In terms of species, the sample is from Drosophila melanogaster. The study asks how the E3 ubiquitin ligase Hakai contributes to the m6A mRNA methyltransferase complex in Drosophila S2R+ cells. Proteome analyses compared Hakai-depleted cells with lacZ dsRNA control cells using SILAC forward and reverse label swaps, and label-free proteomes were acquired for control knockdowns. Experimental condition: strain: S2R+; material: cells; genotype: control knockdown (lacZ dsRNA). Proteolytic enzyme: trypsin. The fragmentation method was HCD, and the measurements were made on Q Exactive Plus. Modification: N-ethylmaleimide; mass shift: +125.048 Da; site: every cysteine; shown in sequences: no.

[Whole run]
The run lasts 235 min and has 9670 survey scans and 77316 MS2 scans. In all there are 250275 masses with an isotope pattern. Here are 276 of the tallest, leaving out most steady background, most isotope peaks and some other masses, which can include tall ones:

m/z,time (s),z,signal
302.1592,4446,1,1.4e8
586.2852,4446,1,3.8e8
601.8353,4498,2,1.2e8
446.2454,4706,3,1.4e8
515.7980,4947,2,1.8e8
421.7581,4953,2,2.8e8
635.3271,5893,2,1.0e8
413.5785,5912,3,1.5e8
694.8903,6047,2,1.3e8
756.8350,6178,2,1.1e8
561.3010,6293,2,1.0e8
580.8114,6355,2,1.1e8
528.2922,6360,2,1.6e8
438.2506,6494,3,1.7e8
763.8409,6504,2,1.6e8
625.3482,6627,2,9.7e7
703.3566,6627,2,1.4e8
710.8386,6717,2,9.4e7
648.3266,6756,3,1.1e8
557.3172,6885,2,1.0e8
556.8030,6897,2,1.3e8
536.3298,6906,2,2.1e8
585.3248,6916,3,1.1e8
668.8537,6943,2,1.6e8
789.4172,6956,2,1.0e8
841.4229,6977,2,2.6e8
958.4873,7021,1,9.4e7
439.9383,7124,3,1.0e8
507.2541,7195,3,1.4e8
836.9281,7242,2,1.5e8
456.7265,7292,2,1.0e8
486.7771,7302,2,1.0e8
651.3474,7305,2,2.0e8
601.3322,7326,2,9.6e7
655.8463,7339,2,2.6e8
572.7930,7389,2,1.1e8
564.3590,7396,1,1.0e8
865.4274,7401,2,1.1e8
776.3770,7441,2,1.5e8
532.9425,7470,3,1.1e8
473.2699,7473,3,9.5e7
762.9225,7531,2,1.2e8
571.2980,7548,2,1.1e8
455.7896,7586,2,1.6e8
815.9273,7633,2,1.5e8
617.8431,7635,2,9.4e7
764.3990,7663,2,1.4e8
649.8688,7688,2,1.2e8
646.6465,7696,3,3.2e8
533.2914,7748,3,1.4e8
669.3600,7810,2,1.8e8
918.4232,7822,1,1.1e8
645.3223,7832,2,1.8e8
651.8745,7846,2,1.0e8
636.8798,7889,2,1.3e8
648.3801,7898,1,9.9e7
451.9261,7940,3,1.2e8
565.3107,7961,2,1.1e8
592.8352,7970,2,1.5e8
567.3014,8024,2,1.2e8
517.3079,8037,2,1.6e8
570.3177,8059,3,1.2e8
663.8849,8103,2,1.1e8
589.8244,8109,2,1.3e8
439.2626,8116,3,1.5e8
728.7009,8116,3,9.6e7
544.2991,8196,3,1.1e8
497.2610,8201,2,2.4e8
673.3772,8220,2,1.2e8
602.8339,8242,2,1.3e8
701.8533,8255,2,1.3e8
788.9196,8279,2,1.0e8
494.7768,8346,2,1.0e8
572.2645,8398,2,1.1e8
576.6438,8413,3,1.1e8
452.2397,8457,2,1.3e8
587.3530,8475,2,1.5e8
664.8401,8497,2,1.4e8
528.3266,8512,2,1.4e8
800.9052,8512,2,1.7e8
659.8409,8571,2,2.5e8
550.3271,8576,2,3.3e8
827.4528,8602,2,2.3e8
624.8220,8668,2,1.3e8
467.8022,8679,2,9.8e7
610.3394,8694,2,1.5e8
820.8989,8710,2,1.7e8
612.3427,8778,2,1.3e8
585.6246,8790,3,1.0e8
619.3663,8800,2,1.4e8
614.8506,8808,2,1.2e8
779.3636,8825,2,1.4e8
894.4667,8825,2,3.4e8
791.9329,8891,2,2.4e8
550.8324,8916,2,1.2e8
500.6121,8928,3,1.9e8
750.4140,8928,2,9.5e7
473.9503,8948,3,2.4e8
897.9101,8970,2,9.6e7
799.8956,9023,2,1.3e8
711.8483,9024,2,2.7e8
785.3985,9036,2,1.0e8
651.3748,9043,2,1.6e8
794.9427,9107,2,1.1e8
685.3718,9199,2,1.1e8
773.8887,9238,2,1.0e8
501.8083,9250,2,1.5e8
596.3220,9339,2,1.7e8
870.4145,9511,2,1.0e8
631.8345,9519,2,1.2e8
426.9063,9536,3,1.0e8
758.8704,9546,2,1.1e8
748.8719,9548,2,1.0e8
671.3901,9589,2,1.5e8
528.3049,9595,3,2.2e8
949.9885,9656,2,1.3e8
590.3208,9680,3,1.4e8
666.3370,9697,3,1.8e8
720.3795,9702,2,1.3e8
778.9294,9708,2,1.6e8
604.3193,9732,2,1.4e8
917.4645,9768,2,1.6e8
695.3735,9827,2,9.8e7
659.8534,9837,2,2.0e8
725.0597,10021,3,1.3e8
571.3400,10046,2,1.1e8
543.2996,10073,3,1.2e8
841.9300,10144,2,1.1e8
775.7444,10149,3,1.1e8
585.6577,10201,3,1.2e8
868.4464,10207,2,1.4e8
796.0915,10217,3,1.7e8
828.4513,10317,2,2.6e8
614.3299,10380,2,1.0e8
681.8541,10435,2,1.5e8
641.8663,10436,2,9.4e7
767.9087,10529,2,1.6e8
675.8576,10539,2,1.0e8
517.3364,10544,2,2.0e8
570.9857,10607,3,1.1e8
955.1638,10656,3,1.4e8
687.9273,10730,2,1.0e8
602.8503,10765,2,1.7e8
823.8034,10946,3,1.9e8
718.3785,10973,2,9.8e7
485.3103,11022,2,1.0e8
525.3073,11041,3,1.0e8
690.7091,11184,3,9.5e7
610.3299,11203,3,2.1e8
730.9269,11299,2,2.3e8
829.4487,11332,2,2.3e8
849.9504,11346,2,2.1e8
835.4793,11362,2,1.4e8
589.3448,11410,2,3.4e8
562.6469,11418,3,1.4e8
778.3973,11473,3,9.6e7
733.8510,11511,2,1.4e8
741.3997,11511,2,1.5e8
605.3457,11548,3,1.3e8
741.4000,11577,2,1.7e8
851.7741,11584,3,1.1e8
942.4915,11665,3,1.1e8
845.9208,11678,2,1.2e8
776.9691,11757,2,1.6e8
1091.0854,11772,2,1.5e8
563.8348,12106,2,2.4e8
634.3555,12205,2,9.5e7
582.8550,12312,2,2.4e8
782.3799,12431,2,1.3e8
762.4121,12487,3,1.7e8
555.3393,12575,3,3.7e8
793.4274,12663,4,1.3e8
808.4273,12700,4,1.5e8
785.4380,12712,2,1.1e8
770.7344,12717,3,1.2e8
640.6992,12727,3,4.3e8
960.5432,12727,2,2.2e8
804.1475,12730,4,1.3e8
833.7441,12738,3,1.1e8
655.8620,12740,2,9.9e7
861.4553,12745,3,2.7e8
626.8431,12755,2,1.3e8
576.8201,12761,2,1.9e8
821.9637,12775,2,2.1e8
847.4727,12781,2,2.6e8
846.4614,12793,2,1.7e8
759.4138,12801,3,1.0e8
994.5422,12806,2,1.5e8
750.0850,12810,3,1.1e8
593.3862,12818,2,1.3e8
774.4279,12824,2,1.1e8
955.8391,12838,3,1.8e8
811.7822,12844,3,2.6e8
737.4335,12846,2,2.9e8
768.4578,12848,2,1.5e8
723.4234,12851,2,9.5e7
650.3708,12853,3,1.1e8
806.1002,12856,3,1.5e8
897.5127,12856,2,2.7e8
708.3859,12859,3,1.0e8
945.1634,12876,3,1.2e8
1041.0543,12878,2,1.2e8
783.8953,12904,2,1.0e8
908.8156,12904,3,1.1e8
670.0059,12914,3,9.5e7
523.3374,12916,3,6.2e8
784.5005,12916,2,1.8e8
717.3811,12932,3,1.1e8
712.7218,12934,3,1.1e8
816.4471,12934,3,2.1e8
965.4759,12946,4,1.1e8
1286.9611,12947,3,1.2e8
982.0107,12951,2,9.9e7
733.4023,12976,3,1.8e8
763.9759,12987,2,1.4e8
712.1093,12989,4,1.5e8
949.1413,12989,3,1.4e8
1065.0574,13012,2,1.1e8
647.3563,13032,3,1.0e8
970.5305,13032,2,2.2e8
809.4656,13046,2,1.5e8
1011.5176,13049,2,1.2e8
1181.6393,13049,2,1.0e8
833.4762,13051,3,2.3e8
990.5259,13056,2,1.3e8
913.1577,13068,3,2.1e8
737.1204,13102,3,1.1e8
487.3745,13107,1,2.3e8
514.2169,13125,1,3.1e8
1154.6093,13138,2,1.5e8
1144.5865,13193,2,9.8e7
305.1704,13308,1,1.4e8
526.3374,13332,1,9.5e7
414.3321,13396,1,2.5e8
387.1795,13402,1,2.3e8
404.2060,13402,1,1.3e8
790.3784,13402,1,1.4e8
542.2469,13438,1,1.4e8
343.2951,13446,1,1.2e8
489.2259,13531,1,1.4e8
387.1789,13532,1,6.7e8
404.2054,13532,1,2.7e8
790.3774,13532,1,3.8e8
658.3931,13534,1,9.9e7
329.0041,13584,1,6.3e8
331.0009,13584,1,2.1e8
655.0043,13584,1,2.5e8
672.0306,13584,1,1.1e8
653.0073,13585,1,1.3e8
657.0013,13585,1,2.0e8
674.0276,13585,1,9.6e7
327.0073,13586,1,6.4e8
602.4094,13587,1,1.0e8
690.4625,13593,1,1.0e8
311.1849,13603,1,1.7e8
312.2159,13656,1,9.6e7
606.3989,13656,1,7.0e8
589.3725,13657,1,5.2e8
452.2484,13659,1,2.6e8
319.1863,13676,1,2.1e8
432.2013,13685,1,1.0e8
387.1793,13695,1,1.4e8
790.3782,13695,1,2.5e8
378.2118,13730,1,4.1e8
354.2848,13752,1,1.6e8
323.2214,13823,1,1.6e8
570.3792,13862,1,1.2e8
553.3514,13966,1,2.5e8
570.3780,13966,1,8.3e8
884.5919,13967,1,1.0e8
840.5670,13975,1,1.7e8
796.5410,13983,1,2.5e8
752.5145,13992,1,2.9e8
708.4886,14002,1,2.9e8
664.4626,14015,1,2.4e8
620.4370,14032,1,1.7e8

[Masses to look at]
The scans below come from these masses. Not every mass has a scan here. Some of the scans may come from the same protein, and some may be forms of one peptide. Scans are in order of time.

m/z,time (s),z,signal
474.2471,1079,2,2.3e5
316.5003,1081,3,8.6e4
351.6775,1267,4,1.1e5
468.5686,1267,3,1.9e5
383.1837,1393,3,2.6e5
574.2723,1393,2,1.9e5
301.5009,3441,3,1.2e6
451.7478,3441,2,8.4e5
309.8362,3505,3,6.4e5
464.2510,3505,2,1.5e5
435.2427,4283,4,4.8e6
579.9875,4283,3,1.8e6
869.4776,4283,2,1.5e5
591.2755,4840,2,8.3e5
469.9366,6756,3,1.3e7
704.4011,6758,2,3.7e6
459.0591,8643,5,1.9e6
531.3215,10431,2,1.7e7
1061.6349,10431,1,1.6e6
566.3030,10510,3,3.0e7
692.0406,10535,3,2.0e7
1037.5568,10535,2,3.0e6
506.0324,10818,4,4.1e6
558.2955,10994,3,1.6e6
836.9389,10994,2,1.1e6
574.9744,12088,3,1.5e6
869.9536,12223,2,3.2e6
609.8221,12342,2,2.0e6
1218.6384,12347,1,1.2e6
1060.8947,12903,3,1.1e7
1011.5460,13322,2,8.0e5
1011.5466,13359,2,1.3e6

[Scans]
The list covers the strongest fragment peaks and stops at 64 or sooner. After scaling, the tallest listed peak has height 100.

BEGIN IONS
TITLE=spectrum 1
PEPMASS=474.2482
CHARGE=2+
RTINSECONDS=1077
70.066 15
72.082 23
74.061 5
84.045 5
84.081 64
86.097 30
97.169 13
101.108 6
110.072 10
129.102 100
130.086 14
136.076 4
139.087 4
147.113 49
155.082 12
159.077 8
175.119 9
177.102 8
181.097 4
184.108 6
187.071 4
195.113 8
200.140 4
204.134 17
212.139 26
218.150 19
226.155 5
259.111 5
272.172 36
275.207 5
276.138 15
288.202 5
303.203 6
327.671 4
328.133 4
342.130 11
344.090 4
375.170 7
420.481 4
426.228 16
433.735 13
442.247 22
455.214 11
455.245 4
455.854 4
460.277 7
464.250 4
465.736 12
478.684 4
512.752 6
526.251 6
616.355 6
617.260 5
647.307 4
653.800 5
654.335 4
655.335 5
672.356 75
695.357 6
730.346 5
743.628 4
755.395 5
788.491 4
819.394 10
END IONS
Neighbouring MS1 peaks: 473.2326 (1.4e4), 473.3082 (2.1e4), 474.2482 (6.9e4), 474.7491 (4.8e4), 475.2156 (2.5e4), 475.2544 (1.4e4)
Best candidate: KM(+15.99)PDEIAK
Posterior probability: 0.99
From: U5 small nuclear ribonucleoprotein 200 kDa helicase (Brr2, Q9VUV9)
Labelled peaks: 70.066 imm. P; 84.045 imm. E-H2O; 84.081 imm. K-NH3; 86.097 imm. L/I; 101.108 a1; 129.102 y1-H2O; 130.086 y1-NH3; 147.113 y1; 200.140 y2-H2O; 212.139 b2-CH4SO; 218.150 y2; 259.111 b2-NH3; 276.138 b2; 342.130 internal-PDE; 442.247 prec-CH4SO(2+); 455.214 internal-PDEI; 460.277 y4; 465.736 prec-NH3(2+); 526.251 internal-PDEIA; 617.260 b5; 655.335 y6-NH3; 672.356 y6; 730.346 b6; 755.395 y7-CH4SO; 819.394 y7

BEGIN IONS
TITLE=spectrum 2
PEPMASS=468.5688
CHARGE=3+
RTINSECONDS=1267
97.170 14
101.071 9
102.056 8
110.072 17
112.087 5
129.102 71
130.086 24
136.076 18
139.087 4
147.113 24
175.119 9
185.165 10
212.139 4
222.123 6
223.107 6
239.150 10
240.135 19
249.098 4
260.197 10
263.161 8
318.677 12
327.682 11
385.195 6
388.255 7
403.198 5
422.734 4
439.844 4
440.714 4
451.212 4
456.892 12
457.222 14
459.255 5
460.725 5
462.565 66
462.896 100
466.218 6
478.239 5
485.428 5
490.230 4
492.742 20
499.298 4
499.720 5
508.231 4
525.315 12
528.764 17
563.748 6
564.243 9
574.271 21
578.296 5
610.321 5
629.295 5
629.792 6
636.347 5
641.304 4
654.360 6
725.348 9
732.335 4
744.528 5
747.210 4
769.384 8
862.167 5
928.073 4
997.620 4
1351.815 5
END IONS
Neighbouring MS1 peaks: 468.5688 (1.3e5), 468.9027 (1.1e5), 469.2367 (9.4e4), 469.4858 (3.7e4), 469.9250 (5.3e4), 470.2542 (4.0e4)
Best candidate: QKYSQDEHQLK
Posterior probability: 0.99
From: U5 small nuclear ribonucleoprotein 200 kDa helicase (Brr2, Q9VUV9)
Labelled peaks: 101.071 a1; 102.056 imm. E; 110.072 imm. H; 129.102 y1-H2O; 130.086 y1-NH3; 136.076 imm. Y; 147.113 y1; 239.150 b2-H2O; 240.135 b2-NH3; 260.197 y2; 263.161 y4(2+); 318.677 y5-H2O(2+); 327.682 y5(2+); 385.195 y6(2+); 388.255 y3; 403.198 b3-NH3; 440.714 y7-NH3(2+); 462.565 prec-H2O(3+); 462.896 prec-NH3(3+); 490.230 b4-NH3; 492.742 y8(2+); 499.720 b8-H2O(2+); 525.315 y4; 563.748 b9-H2O(2+); 564.243 b9-NH3(2+); 574.271 y9(2+); 629.295 b10(2+); 629.792 b10(2+) M+1; 636.347 y5-H2O; 654.360 y5; 732.335 b6-H2O; 769.384 y6

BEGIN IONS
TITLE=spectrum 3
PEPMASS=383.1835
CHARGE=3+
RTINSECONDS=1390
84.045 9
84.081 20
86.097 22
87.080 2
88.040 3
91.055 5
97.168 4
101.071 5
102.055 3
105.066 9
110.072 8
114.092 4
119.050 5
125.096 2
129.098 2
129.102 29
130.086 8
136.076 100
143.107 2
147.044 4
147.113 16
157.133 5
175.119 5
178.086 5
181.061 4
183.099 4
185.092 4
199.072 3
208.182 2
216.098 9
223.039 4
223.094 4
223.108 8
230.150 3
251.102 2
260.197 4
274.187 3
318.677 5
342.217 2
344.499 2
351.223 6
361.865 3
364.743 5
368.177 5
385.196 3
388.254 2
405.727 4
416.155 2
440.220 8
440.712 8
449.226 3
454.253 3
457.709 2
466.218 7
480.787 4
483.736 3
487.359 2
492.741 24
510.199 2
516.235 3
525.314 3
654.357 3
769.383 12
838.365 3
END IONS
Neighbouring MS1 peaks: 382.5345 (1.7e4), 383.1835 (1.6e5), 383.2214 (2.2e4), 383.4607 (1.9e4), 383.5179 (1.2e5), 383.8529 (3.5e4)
Relative to scan 2, the neutral mass is about 256.16 Da lighter. Shared peaks include scan 2's y1, y2, y3, y4, y5, y6, y6(2+) and y8(2+).
Best candidate: YSQDEHQLK
Posterior probability: 0.99
From: U5 small nuclear ribonucleoprotein 200 kDa helicase (Brr2, Q9VUV9)
Labelled peaks: 84.045 imm. E-H2O; 84.081 imm. K-NH3; 86.097 imm. L/I; 88.040 imm. D; 101.071 imm. Q; 102.055 imm. E; 110.072 imm. H; 129.102 y1-H2O; 130.086 y1-NH3; 136.076 imm. Y; 147.113 y1; 216.098 internal-SQ; 223.108 a2; 251.102 b2; 260.197 y2; 318.677 y5-H2O(2+); 385.196 y6(2+); 388.254 y3; 440.220 y7-H2O(2+); 440.712 y7-NH3(2+); 449.226 y7(2+); 483.736 y8-H2O(2+); 492.741 y8(2+); 525.314 y4; 654.357 y5; 769.383 y6

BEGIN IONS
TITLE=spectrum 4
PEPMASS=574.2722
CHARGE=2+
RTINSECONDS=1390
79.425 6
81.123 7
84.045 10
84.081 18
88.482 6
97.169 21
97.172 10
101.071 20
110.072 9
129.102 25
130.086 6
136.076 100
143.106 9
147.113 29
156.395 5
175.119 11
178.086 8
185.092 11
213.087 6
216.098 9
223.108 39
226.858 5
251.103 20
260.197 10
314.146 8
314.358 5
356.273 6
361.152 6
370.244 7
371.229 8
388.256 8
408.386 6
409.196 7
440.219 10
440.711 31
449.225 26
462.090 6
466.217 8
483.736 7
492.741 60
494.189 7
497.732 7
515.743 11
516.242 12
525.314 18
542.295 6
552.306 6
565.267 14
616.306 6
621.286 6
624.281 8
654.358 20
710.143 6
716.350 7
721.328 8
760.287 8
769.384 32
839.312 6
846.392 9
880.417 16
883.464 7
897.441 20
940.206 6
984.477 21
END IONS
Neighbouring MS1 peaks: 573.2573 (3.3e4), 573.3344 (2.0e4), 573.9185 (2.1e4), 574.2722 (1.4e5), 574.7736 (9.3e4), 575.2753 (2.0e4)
Same neutral mass as scan 3, in a different charge state and at about the same time. The peaks in common include that scan's y1, y2, y3, y4, y5, y6, y7(2+) and y8(2+).
Best candidate: YSQDEHQLK
Posterior probability: 0.99
From: U5 small nuclear ribonucleoprotein 200 kDa helicase (Brr2, Q9VUV9)
Labelled peaks: 84.045 imm. E-H2O; 84.081 imm. K-NH3; 101.071 imm. Q; 110.072 imm. H; 129.102 y1-H2O; 130.086 y1-NH3; 136.076 imm. Y; 147.113 y1; 216.098 internal-SQ; 223.108 a2; 251.103 b2; 260.197 y2; 361.152 b3-H2O; 370.244 y3-H2O; 371.229 y3-NH3; 388.256 y3; 440.219 y7-H2O(2+); 440.711 y7-NH3(2+); 449.225 y7(2+); 483.736 y8-H2O(2+); 492.741 y8(2+); 494.189 b4; 525.314 y4; 565.267 prec-H2O(2+); 654.358 y5; 760.287 b6; 769.384 y6; 880.417 y7-NH3; 897.441 y7; 984.477 y8

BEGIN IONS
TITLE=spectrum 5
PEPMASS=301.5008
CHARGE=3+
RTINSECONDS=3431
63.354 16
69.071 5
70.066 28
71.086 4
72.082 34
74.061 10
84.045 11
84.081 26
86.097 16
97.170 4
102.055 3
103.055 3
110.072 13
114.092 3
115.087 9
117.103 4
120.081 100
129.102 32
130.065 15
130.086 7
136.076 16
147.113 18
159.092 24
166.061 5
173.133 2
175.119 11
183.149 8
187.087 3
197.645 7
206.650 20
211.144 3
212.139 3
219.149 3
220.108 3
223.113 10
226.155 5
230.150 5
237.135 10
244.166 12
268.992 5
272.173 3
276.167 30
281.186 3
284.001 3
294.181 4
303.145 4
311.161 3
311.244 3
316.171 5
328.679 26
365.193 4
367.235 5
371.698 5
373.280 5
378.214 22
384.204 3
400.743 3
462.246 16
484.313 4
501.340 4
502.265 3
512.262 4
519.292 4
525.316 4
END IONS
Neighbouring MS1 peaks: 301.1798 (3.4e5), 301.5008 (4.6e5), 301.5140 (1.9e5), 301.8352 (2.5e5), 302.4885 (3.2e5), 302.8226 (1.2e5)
Best candidate: FVHQFPK
Posterior probability: 0.99
From: U5 small nuclear ribonucleoprotein 200 kDa helicase (Brr2, Q9VUV9)
Labelled peaks: 70.066 imm. P; 72.082 imm. V; 74.061 y1(2+); 84.045 imm. Q-NH3; 84.081 imm. K-NH3; 110.072 imm. H; 120.081 imm. F; 129.102 y1-H2O; 130.086 y1-NH3; 147.113 y1; 219.149 a2; 226.155 y2-H2O; 237.135 internal-VH; 244.166 y2; 328.679 y5(2+); 365.193 internal-VHQ; 378.214 y6(2+); 384.204 b3; 502.265 y4-NH3; 512.262 b4; 519.292 y4

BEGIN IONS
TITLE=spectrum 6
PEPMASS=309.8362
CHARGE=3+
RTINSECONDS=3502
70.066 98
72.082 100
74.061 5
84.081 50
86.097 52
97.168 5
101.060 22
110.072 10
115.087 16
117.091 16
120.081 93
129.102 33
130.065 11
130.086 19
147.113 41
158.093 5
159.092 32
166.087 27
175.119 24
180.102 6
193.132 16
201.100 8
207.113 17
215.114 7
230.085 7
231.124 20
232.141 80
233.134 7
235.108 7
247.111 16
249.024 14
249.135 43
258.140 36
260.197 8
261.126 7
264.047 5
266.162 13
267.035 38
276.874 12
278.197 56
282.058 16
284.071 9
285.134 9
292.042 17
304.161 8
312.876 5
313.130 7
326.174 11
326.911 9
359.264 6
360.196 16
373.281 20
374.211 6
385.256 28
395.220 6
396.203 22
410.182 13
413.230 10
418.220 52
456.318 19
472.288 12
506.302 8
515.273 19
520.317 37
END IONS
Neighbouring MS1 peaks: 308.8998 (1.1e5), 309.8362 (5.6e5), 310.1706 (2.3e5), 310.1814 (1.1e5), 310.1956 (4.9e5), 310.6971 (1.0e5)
Best candidate: KHFPWGR
Posterior probability: 0.99
From: U5 small nuclear ribonucleoprotein 200 kDa helicase (Brr2, Q9VUV9)
Labelled peaks: 70.066 imm. P; 84.081 imm. K-NH3; 110.072 imm. H; 120.081 imm. F; 158.093 y1-NH3; 159.092 imm. W; 175.119 y1; 201.100 y3-NH3(2+); 215.114 y2-NH3; 232.141 y2; 249.135 b2-NH3; 258.140 y4(2+); 266.162 b2; 304.161 prec-NH3(3+); 395.220 b3-H2O; 396.203 b3-NH3; 413.230 b3; 418.220 y3; 515.273 y4

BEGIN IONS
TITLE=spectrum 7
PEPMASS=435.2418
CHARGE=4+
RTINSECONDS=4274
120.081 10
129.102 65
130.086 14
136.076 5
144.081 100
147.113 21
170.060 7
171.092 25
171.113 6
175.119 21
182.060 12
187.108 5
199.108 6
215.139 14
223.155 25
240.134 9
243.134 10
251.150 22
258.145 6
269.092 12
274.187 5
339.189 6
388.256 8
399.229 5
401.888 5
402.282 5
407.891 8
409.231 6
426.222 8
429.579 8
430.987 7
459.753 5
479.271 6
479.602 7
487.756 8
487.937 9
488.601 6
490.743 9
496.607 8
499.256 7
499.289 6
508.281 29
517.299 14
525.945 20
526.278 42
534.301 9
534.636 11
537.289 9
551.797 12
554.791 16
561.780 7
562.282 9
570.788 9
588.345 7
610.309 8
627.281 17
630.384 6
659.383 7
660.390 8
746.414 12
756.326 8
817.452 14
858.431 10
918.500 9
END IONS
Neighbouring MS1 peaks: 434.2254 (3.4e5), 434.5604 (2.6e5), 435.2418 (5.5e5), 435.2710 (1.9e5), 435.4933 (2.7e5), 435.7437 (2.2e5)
Best candidate: HISVREEEKLELQK
Posterior probability: 0.99
From: U5 small nuclear ribonucleoprotein 200 kDa helicase (Brr2, Q9VUV9)
Labelled peaks: 129.102 y1-H2O; 130.086 y1-NH3; 147.113 y1; 223.155 a2; 251.150 b2; 258.145 y2-NH3; 388.256 y3; 407.891 b10(3+); 426.222 b7(2+); 430.987 prec-NH3(4+); 488.601 b12(3+); 490.743 b8(2+); 496.607 y12(3+); 499.289 y4-H2O; 517.299 y4; 534.301 y13(3+); 534.636 y13(3+) M+1; 554.791 b9(2+); 630.384 y5

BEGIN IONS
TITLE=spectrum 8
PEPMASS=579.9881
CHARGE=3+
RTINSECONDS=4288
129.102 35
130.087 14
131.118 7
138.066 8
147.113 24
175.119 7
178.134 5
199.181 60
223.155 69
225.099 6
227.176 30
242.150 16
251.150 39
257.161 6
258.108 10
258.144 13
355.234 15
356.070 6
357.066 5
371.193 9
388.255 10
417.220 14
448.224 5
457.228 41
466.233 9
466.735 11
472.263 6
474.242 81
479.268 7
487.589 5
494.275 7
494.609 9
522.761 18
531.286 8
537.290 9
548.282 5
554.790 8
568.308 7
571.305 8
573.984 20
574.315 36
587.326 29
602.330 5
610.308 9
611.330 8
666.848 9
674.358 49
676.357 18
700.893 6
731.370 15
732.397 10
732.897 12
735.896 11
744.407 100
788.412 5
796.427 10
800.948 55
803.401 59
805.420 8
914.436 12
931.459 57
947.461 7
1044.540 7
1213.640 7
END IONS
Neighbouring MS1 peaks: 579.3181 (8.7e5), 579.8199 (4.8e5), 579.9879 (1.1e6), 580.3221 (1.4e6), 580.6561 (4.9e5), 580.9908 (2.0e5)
Same neutral mass as scan 7, at another charge and at about the same time. The peaks in common include that scan's b2, b9(2+), y1 and y3.
Best candidate: HISVREEEKLELQK
Posterior probability: 0.99
From: U5 small nuclear ribonucleoprotein 200 kDa helicase (Brr2, Q9VUV9)
Labelled peaks: 129.102 y1-H2O; 130.087 y1-NH3; 147.113 y1; 223.155 a2; 251.150 b2; 257.161 y2-H2O; 258.144 y2-NH3; 371.193 internal-ELQ; 388.255 y3; 417.220 b7-H2O(2+); 554.790 b9(2+); 573.984 prec-H2O(3+); 574.315 prec-NH3(3+); 602.330 b10-H2O(2+); 611.330 b10(2+); 666.848 b11-H2O(2+); 700.893 y11(2+); 732.397 b12(2+); 732.897 b12(2+) M+1; 735.896 y12-NH3(2+); 744.407 y12(2+); 796.427 b13(2+); 800.948 y13(2+)
Probably co-isolated: ILQESLGGNAR [z=2] - 175.119 y1; 227.176 b2; 355.234 b3; 474.242 y5; 571.305 b5; 587.326 y6; 674.358 y7; 803.401 y8; 931.459 y9; 1044.540 y10

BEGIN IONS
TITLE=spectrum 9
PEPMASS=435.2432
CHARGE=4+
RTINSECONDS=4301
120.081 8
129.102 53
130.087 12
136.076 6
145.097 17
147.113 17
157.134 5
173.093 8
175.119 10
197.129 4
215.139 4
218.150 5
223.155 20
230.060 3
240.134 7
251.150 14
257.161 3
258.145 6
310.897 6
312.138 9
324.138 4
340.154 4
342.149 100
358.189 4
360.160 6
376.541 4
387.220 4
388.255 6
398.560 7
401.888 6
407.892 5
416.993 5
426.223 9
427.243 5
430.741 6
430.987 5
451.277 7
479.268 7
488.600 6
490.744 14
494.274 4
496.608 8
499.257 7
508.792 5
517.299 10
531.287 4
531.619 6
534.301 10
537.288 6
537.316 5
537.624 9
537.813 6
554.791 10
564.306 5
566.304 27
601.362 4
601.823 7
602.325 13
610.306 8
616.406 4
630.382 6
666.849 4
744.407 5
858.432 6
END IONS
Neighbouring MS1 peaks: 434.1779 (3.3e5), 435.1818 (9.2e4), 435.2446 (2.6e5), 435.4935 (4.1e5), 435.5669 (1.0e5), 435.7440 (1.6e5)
The same neutral mass as scan 8, in a different charge state and at about the same time. The peaks in common include scan 8's b2, b9(2+), y1, y3 and y12(2+).
Best candidate: HISVREEEKLELQK
Posterior probability: 0.99
From: U5 small nuclear ribonucleoprotein 200 kDa helicase (Brr2, Q9VUV9)
Labelled peaks: 129.102 y1-H2O; 130.087 y1-NH3; 147.113 y1; 223.155 a2; 251.150 b2; 257.161 y2-H2O; 258.145 y2-NH3; 388.255 y3; 407.892 b10(3+); 426.223 b7(2+); 430.741 prec-H2O(4+); 430.987 prec-NH3(4+); 488.600 b12(3+); 490.744 b8(2+); 496.608 y12(3+); 517.299 y4; 531.287 b13(3+); 531.619 b13(3+) M+1; 534.301 y13(3+); 554.791 b9(2+); 564.306 y9-H2O(2+); 602.325 b10-H2O(2+); 630.382 y5; 666.849 b11-H2O(2+); 744.407 y12(2+)

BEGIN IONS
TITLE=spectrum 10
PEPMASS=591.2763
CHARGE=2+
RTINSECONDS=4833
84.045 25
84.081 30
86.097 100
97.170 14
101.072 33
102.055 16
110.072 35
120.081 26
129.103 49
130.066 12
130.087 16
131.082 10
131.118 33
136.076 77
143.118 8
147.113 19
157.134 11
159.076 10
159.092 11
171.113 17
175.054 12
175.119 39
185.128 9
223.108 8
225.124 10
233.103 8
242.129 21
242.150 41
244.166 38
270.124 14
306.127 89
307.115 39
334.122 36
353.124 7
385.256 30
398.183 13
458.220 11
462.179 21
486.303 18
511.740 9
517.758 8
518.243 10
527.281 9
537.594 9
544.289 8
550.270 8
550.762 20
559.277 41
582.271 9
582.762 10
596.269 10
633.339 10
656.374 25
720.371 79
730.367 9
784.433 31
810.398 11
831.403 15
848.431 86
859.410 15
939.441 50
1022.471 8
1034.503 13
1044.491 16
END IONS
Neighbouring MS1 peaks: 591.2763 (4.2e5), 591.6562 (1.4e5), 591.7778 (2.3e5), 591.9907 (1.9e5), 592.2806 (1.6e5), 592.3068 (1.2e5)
Best candidate: M(+15.99)WQSM(+15.99)TPLR
Posterior probability: 0.99
From: U5 small nuclear ribonucleoprotein 200 kDa helicase (Brr2, Q9VUV9)
Labelled peaks: 84.045 imm. Q-NH3; 86.097 imm. L/I; 101.072 imm. Q; 159.092 imm. W; 175.119 y1; 270.124 b2-CH4SO; 306.127 a2; 334.122 b2; 385.256 y3; 398.183 b3-CH4SO; 462.179 b3; 486.303 y4; 517.758 y8(2+); 559.277 prec-CH4SO(2+); 582.271 prec-H2O(2+); 582.762 prec-NH3(2+); 633.339 y5; 656.374 y6-CH4SO; 720.371 y6; 784.433 y7-CH4SO; 831.403 y7-NH3; 848.431 y7; 1034.503 y8

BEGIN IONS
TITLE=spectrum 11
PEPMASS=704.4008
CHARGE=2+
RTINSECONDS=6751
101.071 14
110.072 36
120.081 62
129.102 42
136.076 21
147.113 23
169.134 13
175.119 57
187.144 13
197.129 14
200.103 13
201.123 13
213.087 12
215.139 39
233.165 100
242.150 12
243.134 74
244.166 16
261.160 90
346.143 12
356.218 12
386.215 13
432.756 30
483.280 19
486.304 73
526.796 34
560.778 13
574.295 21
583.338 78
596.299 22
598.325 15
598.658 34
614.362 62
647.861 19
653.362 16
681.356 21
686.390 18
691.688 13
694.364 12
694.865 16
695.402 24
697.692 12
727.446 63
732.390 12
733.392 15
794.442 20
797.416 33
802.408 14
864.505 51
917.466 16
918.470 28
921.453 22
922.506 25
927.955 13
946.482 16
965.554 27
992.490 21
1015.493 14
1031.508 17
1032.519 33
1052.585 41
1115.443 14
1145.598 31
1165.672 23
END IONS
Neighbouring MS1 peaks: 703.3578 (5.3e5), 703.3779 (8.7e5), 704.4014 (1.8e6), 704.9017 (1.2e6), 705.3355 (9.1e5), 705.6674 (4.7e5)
Best candidate: LELSTHIQPITR
Posterior probability: 0.99
From: U5 small nuclear ribonucleoprotein 200 kDa helicase (Brr2, Q9VUV9)
Labelled peaks: 101.071 imm. Q; 110.072 imm. H; 175.119 y1; 201.123 internal-LS; 215.139 a2; 242.150 internal-IQ; 243.134 b2; 356.218 b3; 432.756 y7(2+); 483.280 y8(2+); 486.304 y4; 526.796 y9(2+); 583.338 y10(2+); 614.362 y5; 647.861 y11(2+); 653.362 a6; 681.356 b6; 695.402 prec-H2O(2+); 727.446 y6; 794.442 b7; 864.505 y7; 922.506 b8; 965.554 y8; 1052.585 y9; 1165.672 y10

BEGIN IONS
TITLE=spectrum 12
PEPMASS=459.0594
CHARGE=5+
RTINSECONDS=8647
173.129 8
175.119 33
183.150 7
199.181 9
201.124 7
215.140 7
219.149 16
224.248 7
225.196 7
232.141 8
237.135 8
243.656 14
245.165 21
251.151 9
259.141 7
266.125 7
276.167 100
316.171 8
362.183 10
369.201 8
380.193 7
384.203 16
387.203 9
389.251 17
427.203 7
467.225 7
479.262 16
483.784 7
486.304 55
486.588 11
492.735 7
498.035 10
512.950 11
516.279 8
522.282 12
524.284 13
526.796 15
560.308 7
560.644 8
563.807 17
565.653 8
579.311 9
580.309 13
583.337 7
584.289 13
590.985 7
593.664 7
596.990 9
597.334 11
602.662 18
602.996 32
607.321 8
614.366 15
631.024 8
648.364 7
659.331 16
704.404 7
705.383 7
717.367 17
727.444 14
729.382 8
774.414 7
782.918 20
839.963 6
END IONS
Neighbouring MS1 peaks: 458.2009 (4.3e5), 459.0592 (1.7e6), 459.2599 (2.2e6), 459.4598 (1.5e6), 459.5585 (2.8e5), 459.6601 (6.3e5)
Relative to scan 11, this peptide measures about 883.47 Da heavier. The peaks in common include scan 11's y1, y4, y5, y6, y9(2+) and y10(2+).
Best candidate: FVHQFPKLELSTHIQPITR
Posterior probability: 0.99
From: U5 small nuclear ribonucleoprotein 200 kDa helicase (Brr2, Q9VUV9)
Labelled peaks: 173.129 internal-LS-CO; 175.119 y1; 201.124 internal-LS; 215.140 internal-IT; 219.149 a2; 237.135 internal-VH; 243.656 y4(2+); 251.151 internal-HI; 259.141 y2-NH3; 266.125 internal-HQ; 276.167 y2; 384.203 b3; 389.251 y3; 486.304 y4; 522.282 b13(3+); 526.796 y9(2+); 563.807 b9(2+); 583.337 y10(2+); 597.334 y5-NH3; 602.662 b15(3+); 602.996 b15(3+) M+1; 614.366 y5; 659.331 b5; 704.404 y12(2+); 705.383 b12-H2O(2+); 727.444 y6; 782.918 b13(2+)

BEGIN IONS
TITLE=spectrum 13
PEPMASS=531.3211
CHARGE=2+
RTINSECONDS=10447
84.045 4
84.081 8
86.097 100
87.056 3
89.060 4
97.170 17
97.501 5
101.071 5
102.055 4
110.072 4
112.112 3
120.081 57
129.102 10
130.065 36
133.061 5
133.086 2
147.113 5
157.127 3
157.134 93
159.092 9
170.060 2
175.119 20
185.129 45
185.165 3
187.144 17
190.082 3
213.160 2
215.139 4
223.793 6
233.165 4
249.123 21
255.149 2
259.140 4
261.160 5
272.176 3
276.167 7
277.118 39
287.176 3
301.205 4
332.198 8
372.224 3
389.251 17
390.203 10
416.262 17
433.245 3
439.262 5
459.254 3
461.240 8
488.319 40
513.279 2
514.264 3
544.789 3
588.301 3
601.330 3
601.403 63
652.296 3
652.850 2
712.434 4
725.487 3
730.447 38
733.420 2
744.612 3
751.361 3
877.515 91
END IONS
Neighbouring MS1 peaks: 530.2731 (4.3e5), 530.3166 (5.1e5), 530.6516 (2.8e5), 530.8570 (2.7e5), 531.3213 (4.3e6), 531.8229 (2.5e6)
Best candidate: AIFEIVLTR
Posterior probability: 0.99
From: U5 small nuclear ribonucleoprotein 200 kDa helicase (Brr2, Q9VUV9)
Labelled peaks: 84.045 imm. E-H2O; 86.097 imm. L/I; 102.055 imm. E; 120.081 imm. F; 157.134 a2; 175.119 y1; 185.129 b2; 185.165 internal-IV-CO; 187.144 internal-LT-CO; 213.160 internal-IV; 215.139 internal-LT; 233.165 internal-IF-CO; 249.123 internal-FE-CO; 259.140 y2-NH3; 261.160 internal-IF; 276.167 y2; 277.118 internal-FE; 301.205 y5(2+); 332.198 b3; 372.224 y3-NH3; 389.251 y3; 390.203 internal-IFE; 433.245 a4; 439.262 y7(2+); 461.240 b4; 488.319 y4; 601.403 y5; 712.434 y6-H2O; 730.447 y6; 877.515 y7

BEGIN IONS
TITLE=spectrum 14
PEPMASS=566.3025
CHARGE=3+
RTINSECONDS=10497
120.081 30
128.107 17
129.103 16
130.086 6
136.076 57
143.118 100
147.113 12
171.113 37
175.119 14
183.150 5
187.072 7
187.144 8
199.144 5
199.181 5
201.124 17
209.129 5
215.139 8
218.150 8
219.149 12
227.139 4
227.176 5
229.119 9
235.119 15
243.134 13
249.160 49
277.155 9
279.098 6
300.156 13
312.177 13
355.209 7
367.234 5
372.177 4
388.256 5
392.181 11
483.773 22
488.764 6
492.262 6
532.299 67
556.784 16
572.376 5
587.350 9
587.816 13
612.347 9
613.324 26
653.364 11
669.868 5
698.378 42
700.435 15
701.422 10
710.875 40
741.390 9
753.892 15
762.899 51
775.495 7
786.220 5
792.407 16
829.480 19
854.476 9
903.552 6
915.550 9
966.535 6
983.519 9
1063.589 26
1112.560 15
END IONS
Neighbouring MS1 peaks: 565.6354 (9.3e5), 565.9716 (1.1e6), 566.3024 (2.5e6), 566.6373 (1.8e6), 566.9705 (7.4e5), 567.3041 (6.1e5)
Best candidate: LYDLEPHELGELIR
Posterior probability: 0.99
From: U5 small nuclear ribonucleoprotein 200 kDa helicase (Brr2, Q9VUV9)
Labelled peaks: 136.076 imm. Y; 175.119 y1; 249.160 a2; 277.155 b2; 300.156 internal-ELG; 392.181 b3; 483.773 y8(2+); 532.299 y9(2+); 587.350 y5; 587.816 y10-H2O(2+); 653.364 y11(2+); 700.435 y6; 710.875 y12(2+); 792.407 y13(2+); 829.480 y7; 966.535 y8; 1063.589 y9

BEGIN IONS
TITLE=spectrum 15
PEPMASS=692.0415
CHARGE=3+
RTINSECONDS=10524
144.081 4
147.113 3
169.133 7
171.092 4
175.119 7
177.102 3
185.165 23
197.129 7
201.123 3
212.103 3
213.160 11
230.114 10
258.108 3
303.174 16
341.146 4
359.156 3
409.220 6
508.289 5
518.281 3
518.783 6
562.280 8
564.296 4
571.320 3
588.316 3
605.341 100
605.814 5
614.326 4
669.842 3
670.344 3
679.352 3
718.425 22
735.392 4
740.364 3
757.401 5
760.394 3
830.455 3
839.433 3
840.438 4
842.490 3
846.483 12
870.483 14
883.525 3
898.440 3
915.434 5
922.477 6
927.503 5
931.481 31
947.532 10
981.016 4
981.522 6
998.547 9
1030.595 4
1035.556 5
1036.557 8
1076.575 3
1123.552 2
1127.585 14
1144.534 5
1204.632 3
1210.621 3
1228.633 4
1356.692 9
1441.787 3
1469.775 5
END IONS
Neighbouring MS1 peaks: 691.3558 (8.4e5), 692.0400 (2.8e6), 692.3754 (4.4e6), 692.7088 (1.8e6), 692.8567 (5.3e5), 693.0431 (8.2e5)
Best candidate: IVSDRWIGAETQLPVSFR
Posterior probability: 0.99
From: U5 small nuclear ribonucleoprotein 200 kDa helicase (Brr2, Q9VUV9)
Labelled peaks: 169.133 internal-PV-CO; 175.119 y1; 185.165 a2; 197.129 internal-PV; 212.103 internal-TQ-H2O; 213.160 b2; 230.114 internal-TQ; 258.108 internal-GAE; 303.174 y5(2+); 341.146 internal-ETQ-H2O; 359.156 internal-ETQ; 409.220 y3; 508.289 y4; 564.296 b10(2+); 571.320 b5; 588.316 y5-NH3; 605.341 y5; 605.814 b11-H2O(2+); 669.842 b12-H2O(2+); 670.344 b12-H2O(2+) M+1; 718.425 y6; 735.392 b13(2+); 757.401 b6; 830.455 y14(2+); 842.490 a7; 846.483 y7; 870.483 b7; 922.477 y16-H2O(2+); 927.503 b8; 931.481 y16(2+); 947.532 y8; 981.016 y17(2+); 981.522 b9-NH3; 998.547 b9; 1076.575 y9; 1127.585 b10; 1204.632 y11; 1210.621 b11-H2O; 1228.633 b11; 1356.692 b12; 1441.787 a13; 1469.775 b13

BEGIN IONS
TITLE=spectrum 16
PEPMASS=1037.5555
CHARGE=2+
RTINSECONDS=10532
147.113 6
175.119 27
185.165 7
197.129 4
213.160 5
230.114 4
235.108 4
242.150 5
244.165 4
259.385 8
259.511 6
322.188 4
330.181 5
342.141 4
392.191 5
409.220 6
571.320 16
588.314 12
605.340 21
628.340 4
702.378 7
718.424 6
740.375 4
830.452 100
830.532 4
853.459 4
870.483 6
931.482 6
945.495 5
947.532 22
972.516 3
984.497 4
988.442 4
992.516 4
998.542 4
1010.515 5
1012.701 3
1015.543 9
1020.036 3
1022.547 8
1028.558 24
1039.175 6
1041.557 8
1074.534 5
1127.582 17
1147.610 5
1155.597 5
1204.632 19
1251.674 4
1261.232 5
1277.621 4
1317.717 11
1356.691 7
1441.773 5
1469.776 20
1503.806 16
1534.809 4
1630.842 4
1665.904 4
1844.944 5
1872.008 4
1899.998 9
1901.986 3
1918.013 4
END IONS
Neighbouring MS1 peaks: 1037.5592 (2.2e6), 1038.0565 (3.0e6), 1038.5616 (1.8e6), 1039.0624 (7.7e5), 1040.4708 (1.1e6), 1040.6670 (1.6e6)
The same neutral mass as scan 15, in a different charge state and at about the same time. Shared peaks include that scan's y1, y3, y5, y6, y8, y11, y14(2+) and y16(2+).
Best candidate: IVSDRWIGAETQLPVSFR
Posterior probability: 0.99
From: U5 small nuclear ribonucleoprotein 200 kDa helicase (Brr2, Q9VUV9)
Labelled peaks: 175.119 y1; 185.165 a2; 197.129 internal-PV; 213.160 b2; 230.114 internal-TQ; 235.108 internal-SF; 242.150 internal-QL; 322.188 y2; 392.191 y3-NH3; 409.220 y3; 571.320 b5; 588.314 y5-NH3; 605.340 y5; 718.424 y6; 740.375 b6-NH3; 830.452 y14(2+); 853.459 b7-NH3; 870.483 b7; 931.482 y16(2+); 947.532 y8; 998.542 b9; 1028.558 prec-H2O(2+); 1127.582 b10; 1147.610 y10; 1204.632 y11; 1317.717 y12; 1356.691 b12; 1441.773 a13; 1469.776 b13; 1503.806 y13; 1665.904 b15; 1844.944 y16-NH3; 1872.008 a17; 1899.998 b17

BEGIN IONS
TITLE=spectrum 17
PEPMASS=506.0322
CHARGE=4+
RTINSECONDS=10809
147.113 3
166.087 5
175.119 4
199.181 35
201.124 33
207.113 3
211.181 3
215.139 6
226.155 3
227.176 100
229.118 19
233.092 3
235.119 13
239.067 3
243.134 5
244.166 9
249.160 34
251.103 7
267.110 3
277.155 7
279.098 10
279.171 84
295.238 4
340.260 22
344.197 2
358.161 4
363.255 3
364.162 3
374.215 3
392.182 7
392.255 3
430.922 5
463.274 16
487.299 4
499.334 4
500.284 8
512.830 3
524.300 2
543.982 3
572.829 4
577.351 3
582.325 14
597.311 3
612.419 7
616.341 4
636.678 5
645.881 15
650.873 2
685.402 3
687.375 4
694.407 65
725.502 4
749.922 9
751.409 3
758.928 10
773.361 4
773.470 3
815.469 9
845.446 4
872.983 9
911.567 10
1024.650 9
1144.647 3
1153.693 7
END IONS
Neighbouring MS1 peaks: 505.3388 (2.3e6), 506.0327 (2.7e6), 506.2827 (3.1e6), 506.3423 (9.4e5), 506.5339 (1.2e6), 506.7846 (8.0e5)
Relative to scan 14, the neutral mass is about 324.21 Da heavier. Shared peaks include scan 14's b2 and b3. Shifted by that mass, divided by the ion's charge: that scan's y1 to 499.334 (y4 here), y5 to 911.567 (y8 here), y6 to 1024.650 (y9 here), y7 to 1153.693 (y10 here), y8(2+) to 645.881 (y11(2+) here).
Best candidate: LYDLEPHELGELIRVPK
Posterior probability: 0.99
From: U5 small nuclear ribonucleoprotein 200 kDa helicase (Brr2, Q9VUV9)
Labelled peaks: 147.113 y1; 226.155 y2-H2O; 244.166 y2; 249.160 a2; 277.155 b2; 358.161 internal-DLE; 363.255 y6(2+); 364.162 internal-EPH; 392.182 b3; 430.922 y11(3+); 463.274 y12(3+); 499.334 y4; 512.830 y9(2+); 543.982 y14(3+); 577.351 y10(2+); 582.325 y15(3+); 612.419 y5; 636.678 y16(3+); 645.881 y11(2+); 685.402 y12-H2O(2+); 694.407 y12(2+); 725.502 y6; 749.922 y13-H2O(2+); 758.928 y13(2+); 815.469 y14(2+); 872.983 y15(2+); 911.567 y8; 1024.650 y9; 1153.693 y10

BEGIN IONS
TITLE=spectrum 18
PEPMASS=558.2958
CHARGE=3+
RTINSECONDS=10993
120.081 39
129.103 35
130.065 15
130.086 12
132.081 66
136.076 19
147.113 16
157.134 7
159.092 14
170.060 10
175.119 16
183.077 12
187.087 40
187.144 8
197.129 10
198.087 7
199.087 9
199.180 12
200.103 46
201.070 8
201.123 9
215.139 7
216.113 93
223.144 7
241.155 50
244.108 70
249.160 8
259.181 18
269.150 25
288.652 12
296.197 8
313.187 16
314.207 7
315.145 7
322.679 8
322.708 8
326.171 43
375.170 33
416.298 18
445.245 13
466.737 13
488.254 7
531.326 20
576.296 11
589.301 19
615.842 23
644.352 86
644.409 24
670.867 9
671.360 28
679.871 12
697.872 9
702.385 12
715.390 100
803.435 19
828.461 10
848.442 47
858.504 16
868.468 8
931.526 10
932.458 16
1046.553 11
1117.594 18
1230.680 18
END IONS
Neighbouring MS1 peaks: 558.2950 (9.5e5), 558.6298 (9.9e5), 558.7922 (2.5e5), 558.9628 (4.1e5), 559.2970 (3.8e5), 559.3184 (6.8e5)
Best candidate: GWAQLADKTLTLCK
Posterior probability: 0.99
From: U5 small nuclear ribonucleoprotein 200 kDa helicase (Brr2, Q9VUV9)
Labelled peaks: 129.103 y1-H2O; 130.086 y1-NH3; 147.113 y1; 159.092 imm. W; 216.113 a2; 244.108 b2; 313.187 internal-AQL; 315.145 b3; 375.170 y2; 488.254 y3; 589.301 y4; 615.842 y10(2+); 670.867 y11-H2O(2+); 671.360 y11-NH3(2+); 679.871 y11(2+); 702.385 y5; 715.390 y12(2+); 803.435 y6; 931.526 y7; 1046.553 y8; 1117.594 y9; 1230.680 y10

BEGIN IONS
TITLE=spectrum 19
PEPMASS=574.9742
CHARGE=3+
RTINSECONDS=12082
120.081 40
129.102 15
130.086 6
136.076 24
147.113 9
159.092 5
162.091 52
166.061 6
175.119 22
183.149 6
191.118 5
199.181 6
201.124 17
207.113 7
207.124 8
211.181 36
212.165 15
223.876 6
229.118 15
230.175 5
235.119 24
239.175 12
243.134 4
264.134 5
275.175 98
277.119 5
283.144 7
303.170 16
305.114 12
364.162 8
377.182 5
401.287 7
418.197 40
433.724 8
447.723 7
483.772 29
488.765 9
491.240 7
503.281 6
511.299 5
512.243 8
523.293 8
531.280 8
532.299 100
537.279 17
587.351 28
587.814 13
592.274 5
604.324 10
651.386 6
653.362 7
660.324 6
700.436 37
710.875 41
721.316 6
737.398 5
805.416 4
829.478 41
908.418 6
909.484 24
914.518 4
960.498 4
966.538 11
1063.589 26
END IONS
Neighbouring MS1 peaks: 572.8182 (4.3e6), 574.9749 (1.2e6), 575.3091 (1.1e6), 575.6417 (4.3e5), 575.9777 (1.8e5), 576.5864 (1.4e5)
Compared with scan 14, the neutral mass is about 26.02 Da heavier. Recurring here: that scan's y6, y7, y8, y8(2+), y9, y9(2+), y11(2+) and y12(2+). Shifted by that mass: scan 14's b2 to 303.170, b3 to 418.197.
Best candidate: (+26.02)-LYDLEPHELGELIR
Posterior probability: 0.50
Not ruled out: something unlisted 0.50
From: U5 small nuclear ribonucleoprotein 200 kDa helicase (Brr2, Q9VUV9), if the peptide is right
Labelled peaks: 136.076 imm. Y; 175.119 y1; 201.124 internal-DL-CO; 207.124 internal-PH-CO; 229.118 internal-DL; 235.119 internal-PH; 243.134 internal-LE; 275.175 a2; 303.170 b2; 364.162 internal-EPH; 401.287 y3; 418.197 b3; 447.723 b7(2+); 483.772 y8(2+); 512.243 b8(2+); 523.293 y9-H2O(2+); 531.280 b4; 532.299 y9(2+); 587.351 y5; 587.814 y10-H2O(2+); 653.362 y11(2+); 660.324 b5; 700.436 y6; 710.875 y12(2+); 829.478 y7; 966.538 y8; 1063.589 y9

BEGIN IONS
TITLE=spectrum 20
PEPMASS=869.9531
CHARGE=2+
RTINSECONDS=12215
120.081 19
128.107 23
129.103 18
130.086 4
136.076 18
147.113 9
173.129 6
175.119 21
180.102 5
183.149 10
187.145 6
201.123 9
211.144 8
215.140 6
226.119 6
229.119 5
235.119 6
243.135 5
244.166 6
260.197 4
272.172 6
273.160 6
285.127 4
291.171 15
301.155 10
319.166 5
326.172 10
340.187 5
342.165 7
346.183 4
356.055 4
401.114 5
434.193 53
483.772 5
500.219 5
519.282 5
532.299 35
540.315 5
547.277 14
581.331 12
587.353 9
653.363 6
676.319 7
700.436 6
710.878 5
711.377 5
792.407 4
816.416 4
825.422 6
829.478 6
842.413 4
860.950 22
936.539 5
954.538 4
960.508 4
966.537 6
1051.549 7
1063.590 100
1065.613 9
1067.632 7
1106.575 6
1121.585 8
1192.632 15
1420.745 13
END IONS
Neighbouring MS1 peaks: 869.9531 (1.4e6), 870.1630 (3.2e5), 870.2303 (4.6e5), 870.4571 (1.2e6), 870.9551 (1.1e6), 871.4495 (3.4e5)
Relative to scan 14, this peptide measures about 42.01 Da heavier. The peaks in common include that scan's y7, y8, y8(2+), y9, y9(2+), y11(2+), y12(2+) and y13(2+). Shifted by that mass: that scan's b2 to 319.166, b3 to 434.193.
Best candidate: (+42.01)-LYDLEPHELGELIR
Posterior probability: 0.80
Not ruled out: something unlisted 0.20
From: U5 small nuclear ribonucleoprotein 200 kDa helicase (Brr2, Q9VUV9), if the peptide is right
Labelled peaks: 128.107 a1; 136.076 imm. Y; 175.119 y1; 201.123 internal-DL-CO; 215.140 internal-LE-CO; 229.119 internal-DL; 235.119 internal-PH; 243.135 internal-LE; 291.171 a2; 301.155 b2-H2O; 319.166 b2; 340.187 internal-LEP; 434.193 b3; 483.772 y8(2+); 519.282 a4; 532.299 y9(2+); 547.277 b4; 587.353 y5; 653.363 y11(2+); 676.319 b5; 700.436 y6; 710.878 y12(2+); 711.377 y12(2+) M+1; 792.407 y13(2+); 829.478 y7; 860.950 prec-H2O(2+); 966.537 y8; 1063.590 y9; 1192.632 y10; 1420.745 y12

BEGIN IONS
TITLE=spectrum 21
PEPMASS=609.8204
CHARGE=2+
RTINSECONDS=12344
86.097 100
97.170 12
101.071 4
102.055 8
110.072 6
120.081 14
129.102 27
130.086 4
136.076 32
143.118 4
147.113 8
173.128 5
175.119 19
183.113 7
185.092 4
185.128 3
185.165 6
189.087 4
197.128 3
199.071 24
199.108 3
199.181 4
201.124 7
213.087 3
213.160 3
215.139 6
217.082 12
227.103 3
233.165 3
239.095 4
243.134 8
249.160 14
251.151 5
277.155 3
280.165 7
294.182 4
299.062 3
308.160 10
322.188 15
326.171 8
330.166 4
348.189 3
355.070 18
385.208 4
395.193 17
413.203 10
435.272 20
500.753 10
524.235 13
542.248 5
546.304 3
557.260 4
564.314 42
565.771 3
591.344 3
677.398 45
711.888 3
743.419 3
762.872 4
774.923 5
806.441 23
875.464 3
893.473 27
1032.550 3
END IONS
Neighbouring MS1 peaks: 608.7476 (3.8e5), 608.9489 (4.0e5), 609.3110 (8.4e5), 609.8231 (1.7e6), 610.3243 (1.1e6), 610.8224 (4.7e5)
Best candidate: (-17.03)-QTLSEIELFR
Posterior probability: 0.99
From: U5 small nuclear ribonucleoprotein 200 kDa helicase (Brr2, Q9VUV9)
Labelled peaks: 86.097 imm. L/I; 101.071 imm. Q; 102.055 imm. E; 120.081 imm. F; 173.128 internal-LS-CO; 175.119 y1; 183.113 internal-LS-H2O; 185.092 a2; 189.087 internal-SE-CO; 197.128 internal-TL-H2O; 199.071 internal-SE-H2O; 201.124 internal-LS; 213.087 b2; 215.139 internal-TL; 217.082 internal-SE; 243.134 internal-EI; 308.160 b3-H2O; 322.188 y2; 326.171 b3; 330.166 internal-LSE; 385.208 a4; 395.193 b4-H2O; 413.203 b4; 435.272 y3; 524.235 b5-H2O; 542.248 b5; 546.304 y4-H2O; 564.314 y4; 677.398 y5; 806.441 y6; 875.464 y7-H2O; 893.473 y7

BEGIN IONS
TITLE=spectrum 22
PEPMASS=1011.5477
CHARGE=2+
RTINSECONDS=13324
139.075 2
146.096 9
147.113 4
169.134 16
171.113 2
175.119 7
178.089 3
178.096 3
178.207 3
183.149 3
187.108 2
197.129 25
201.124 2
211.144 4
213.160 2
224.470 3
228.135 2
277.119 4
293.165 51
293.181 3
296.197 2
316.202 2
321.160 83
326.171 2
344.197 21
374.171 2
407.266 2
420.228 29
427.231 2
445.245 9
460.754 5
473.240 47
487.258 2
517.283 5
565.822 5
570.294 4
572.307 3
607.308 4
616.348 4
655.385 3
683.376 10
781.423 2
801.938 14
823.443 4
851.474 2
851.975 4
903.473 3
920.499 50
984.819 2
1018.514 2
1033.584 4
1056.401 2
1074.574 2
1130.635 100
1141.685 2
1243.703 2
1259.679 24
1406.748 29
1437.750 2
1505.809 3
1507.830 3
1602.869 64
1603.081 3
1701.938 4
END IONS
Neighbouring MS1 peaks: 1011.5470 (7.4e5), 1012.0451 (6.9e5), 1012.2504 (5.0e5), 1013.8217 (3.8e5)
Best candidate: (+26.02)-FFVPVFEPLPPQYFLR
Posterior probability: 0.85
Not ruled out: something unlisted 0.15
From: U5 small nuclear ribonucleoprotein 200 kDa helicase (Brr2, Q9VUV9)
Labelled peaks: 146.096 a1; 169.134 internal-VP-CO; 175.119 y1; 183.149 internal-PL-CO; 197.129 internal-VP; 211.144 internal-PL; 277.119 internal-FE; 293.165 a2; 296.197 internal-VPV; 321.160 b2; 344.197 internal-FVP; 374.171 internal-FEP; 420.228 b3; 473.240 internal-PVFE; 487.258 internal-FEPL; 517.283 b4; 565.822 y9(2+); 570.294 internal-PVFEP; 616.348 b5; 683.376 internal-PVFEPL; 801.938 y13(2+); 823.443 y6; 851.474 y14(2+); 851.975 y14(2+) M+1; 903.473 y7-NH3; 920.499 y7; 1033.584 y8; 1130.635 y9; 1259.679 y10; 1406.748 y11; 1505.809 y12; 1602.869 y13; 1701.938 y14

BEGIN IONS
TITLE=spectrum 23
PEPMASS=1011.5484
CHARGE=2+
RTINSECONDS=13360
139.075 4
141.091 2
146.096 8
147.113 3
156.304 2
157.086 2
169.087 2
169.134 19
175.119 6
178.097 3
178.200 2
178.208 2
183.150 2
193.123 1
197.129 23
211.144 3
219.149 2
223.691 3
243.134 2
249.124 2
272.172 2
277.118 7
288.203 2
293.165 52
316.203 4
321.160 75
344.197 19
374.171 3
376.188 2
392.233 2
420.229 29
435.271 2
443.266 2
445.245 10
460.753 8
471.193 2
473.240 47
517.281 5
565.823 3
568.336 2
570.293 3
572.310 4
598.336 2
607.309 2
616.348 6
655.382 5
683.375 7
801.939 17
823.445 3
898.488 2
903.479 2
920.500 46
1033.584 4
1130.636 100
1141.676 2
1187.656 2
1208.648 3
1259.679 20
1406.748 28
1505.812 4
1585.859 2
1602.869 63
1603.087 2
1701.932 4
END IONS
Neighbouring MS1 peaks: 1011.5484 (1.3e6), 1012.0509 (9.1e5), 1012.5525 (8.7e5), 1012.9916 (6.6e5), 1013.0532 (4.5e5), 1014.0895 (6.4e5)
Same precursor as scan 22. Recurring here: that scan's y9, y9(2+), y10, y11, y12, y13, y13(2+) and y14.
Best candidate: (+26.02)-FFVPVFEPLPPQYFLR
Posterior probability: 0.90
From: U5 small nuclear ribonucleoprotein 200 kDa helicase (Brr2, Q9VUV9)
Labelled peaks: 146.096 a1; 169.134 internal-VP-CO; 175.119 y1; 183.150 internal-PL-CO; 197.129 internal-VP; 211.144 internal-PL; 249.124 internal-FE-CO; 277.118 internal-FE; 288.203 y2; 293.165 a2; 321.160 b2; 344.197 internal-FVP; 374.171 internal-FEP; 376.188 internal-VFE; 392.233 a3; 420.229 b3; 435.271 y3; 443.266 internal-FVPV; 473.240 internal-PVFE; 517.281 b4; 565.823 y9(2+); 570.293 internal-PVFEP; 598.336 y4; 616.348 b5; 683.375 internal-PVFEPL; 801.939 y13(2+); 823.445 y6; 903.479 y7-NH3; 920.500 y7; 1033.584 y8; 1130.636 y9; 1259.679 y10; 1406.748 y11; 1505.812 y12; 1602.869 y13; 1701.932 y14

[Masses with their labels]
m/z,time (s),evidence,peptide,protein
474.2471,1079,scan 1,KM(+15.99)PDEIAK,Brr2
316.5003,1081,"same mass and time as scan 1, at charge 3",KM(+15.99)PDEIAK,Brr2
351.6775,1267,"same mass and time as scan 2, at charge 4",QKYSQDEHQLK,Brr2
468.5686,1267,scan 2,QKYSQDEHQLK,Brr2
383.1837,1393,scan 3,YSQDEHQLK,Brr2
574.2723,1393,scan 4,YSQDEHQLK,Brr2
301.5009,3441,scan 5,FVHQFPK,Brr2
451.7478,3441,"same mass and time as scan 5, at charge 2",FVHQFPK,Brr2
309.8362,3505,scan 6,KHFPWGR,Brr2
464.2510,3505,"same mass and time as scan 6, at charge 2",KHFPWGR,Brr2
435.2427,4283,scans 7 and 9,HISVREEEKLELQK,Brr2
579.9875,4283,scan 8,HISVREEEKLELQK,Brr2
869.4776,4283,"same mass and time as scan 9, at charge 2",HISVREEEKLELQK,Brr2
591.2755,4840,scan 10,M(+15.99)WQSM(+15.99)TPLR,Brr2
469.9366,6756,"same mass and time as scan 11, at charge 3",LELSTHIQPITR,Brr2
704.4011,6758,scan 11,LELSTHIQPITR,Brr2
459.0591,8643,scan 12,FVHQFPKLELSTHIQPITR,Brr2
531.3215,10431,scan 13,AIFEIVLTR,Brr2
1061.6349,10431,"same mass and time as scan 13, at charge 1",AIFEIVLTR,Brr2
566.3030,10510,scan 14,LYDLEPHELGELIR,Brr2
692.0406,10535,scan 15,IVSDRWIGAETQLPVSFR,Brr2
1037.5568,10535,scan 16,IVSDRWIGAETQLPVSFR,Brr2
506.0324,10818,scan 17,LYDLEPHELGELIRVPK,Brr2
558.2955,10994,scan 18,GWAQLADKTLTLCK,Brr2
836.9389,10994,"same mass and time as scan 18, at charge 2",GWAQLADKTLTLCK,Brr2
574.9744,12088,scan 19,(+26.02)-LYDLEPHELGELIR (uncertain),"Brr2, if the peptide is right"
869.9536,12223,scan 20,(+42.01)-LYDLEPHELGELIR (uncertain),"Brr2, if the peptide is right"
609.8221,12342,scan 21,(-17.03)-QTLSEIELFR,Brr2
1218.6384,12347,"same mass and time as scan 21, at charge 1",(-17.03)-QTLSEIELFR,Brr2
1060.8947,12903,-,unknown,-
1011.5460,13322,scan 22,(+26.02)-FFVPVFEPLPPQYFLR,Brr2
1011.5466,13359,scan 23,(+26.02)-FFVPVFEPLPPQYFLR,Brr2

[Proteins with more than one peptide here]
- Scans 1, 2, 3, 4, 5, 6, 7, 8, 9, 10, 11, 12, 13, 14, 15, 16, 17, 18, 21, 22 and 23: 16 peptides of U5 small nuclear ribonucleoprotein 200 kDa helicase (Brr2, Q9VUV9). These scans cover residues 1007-1016, 1026-1039, 1094-1116, 1122-1130, 1134-1141, 1146-1169, 1177-1195 and 1243-1287 of its 2142 residues. Scans 19 and 20 may belong here too.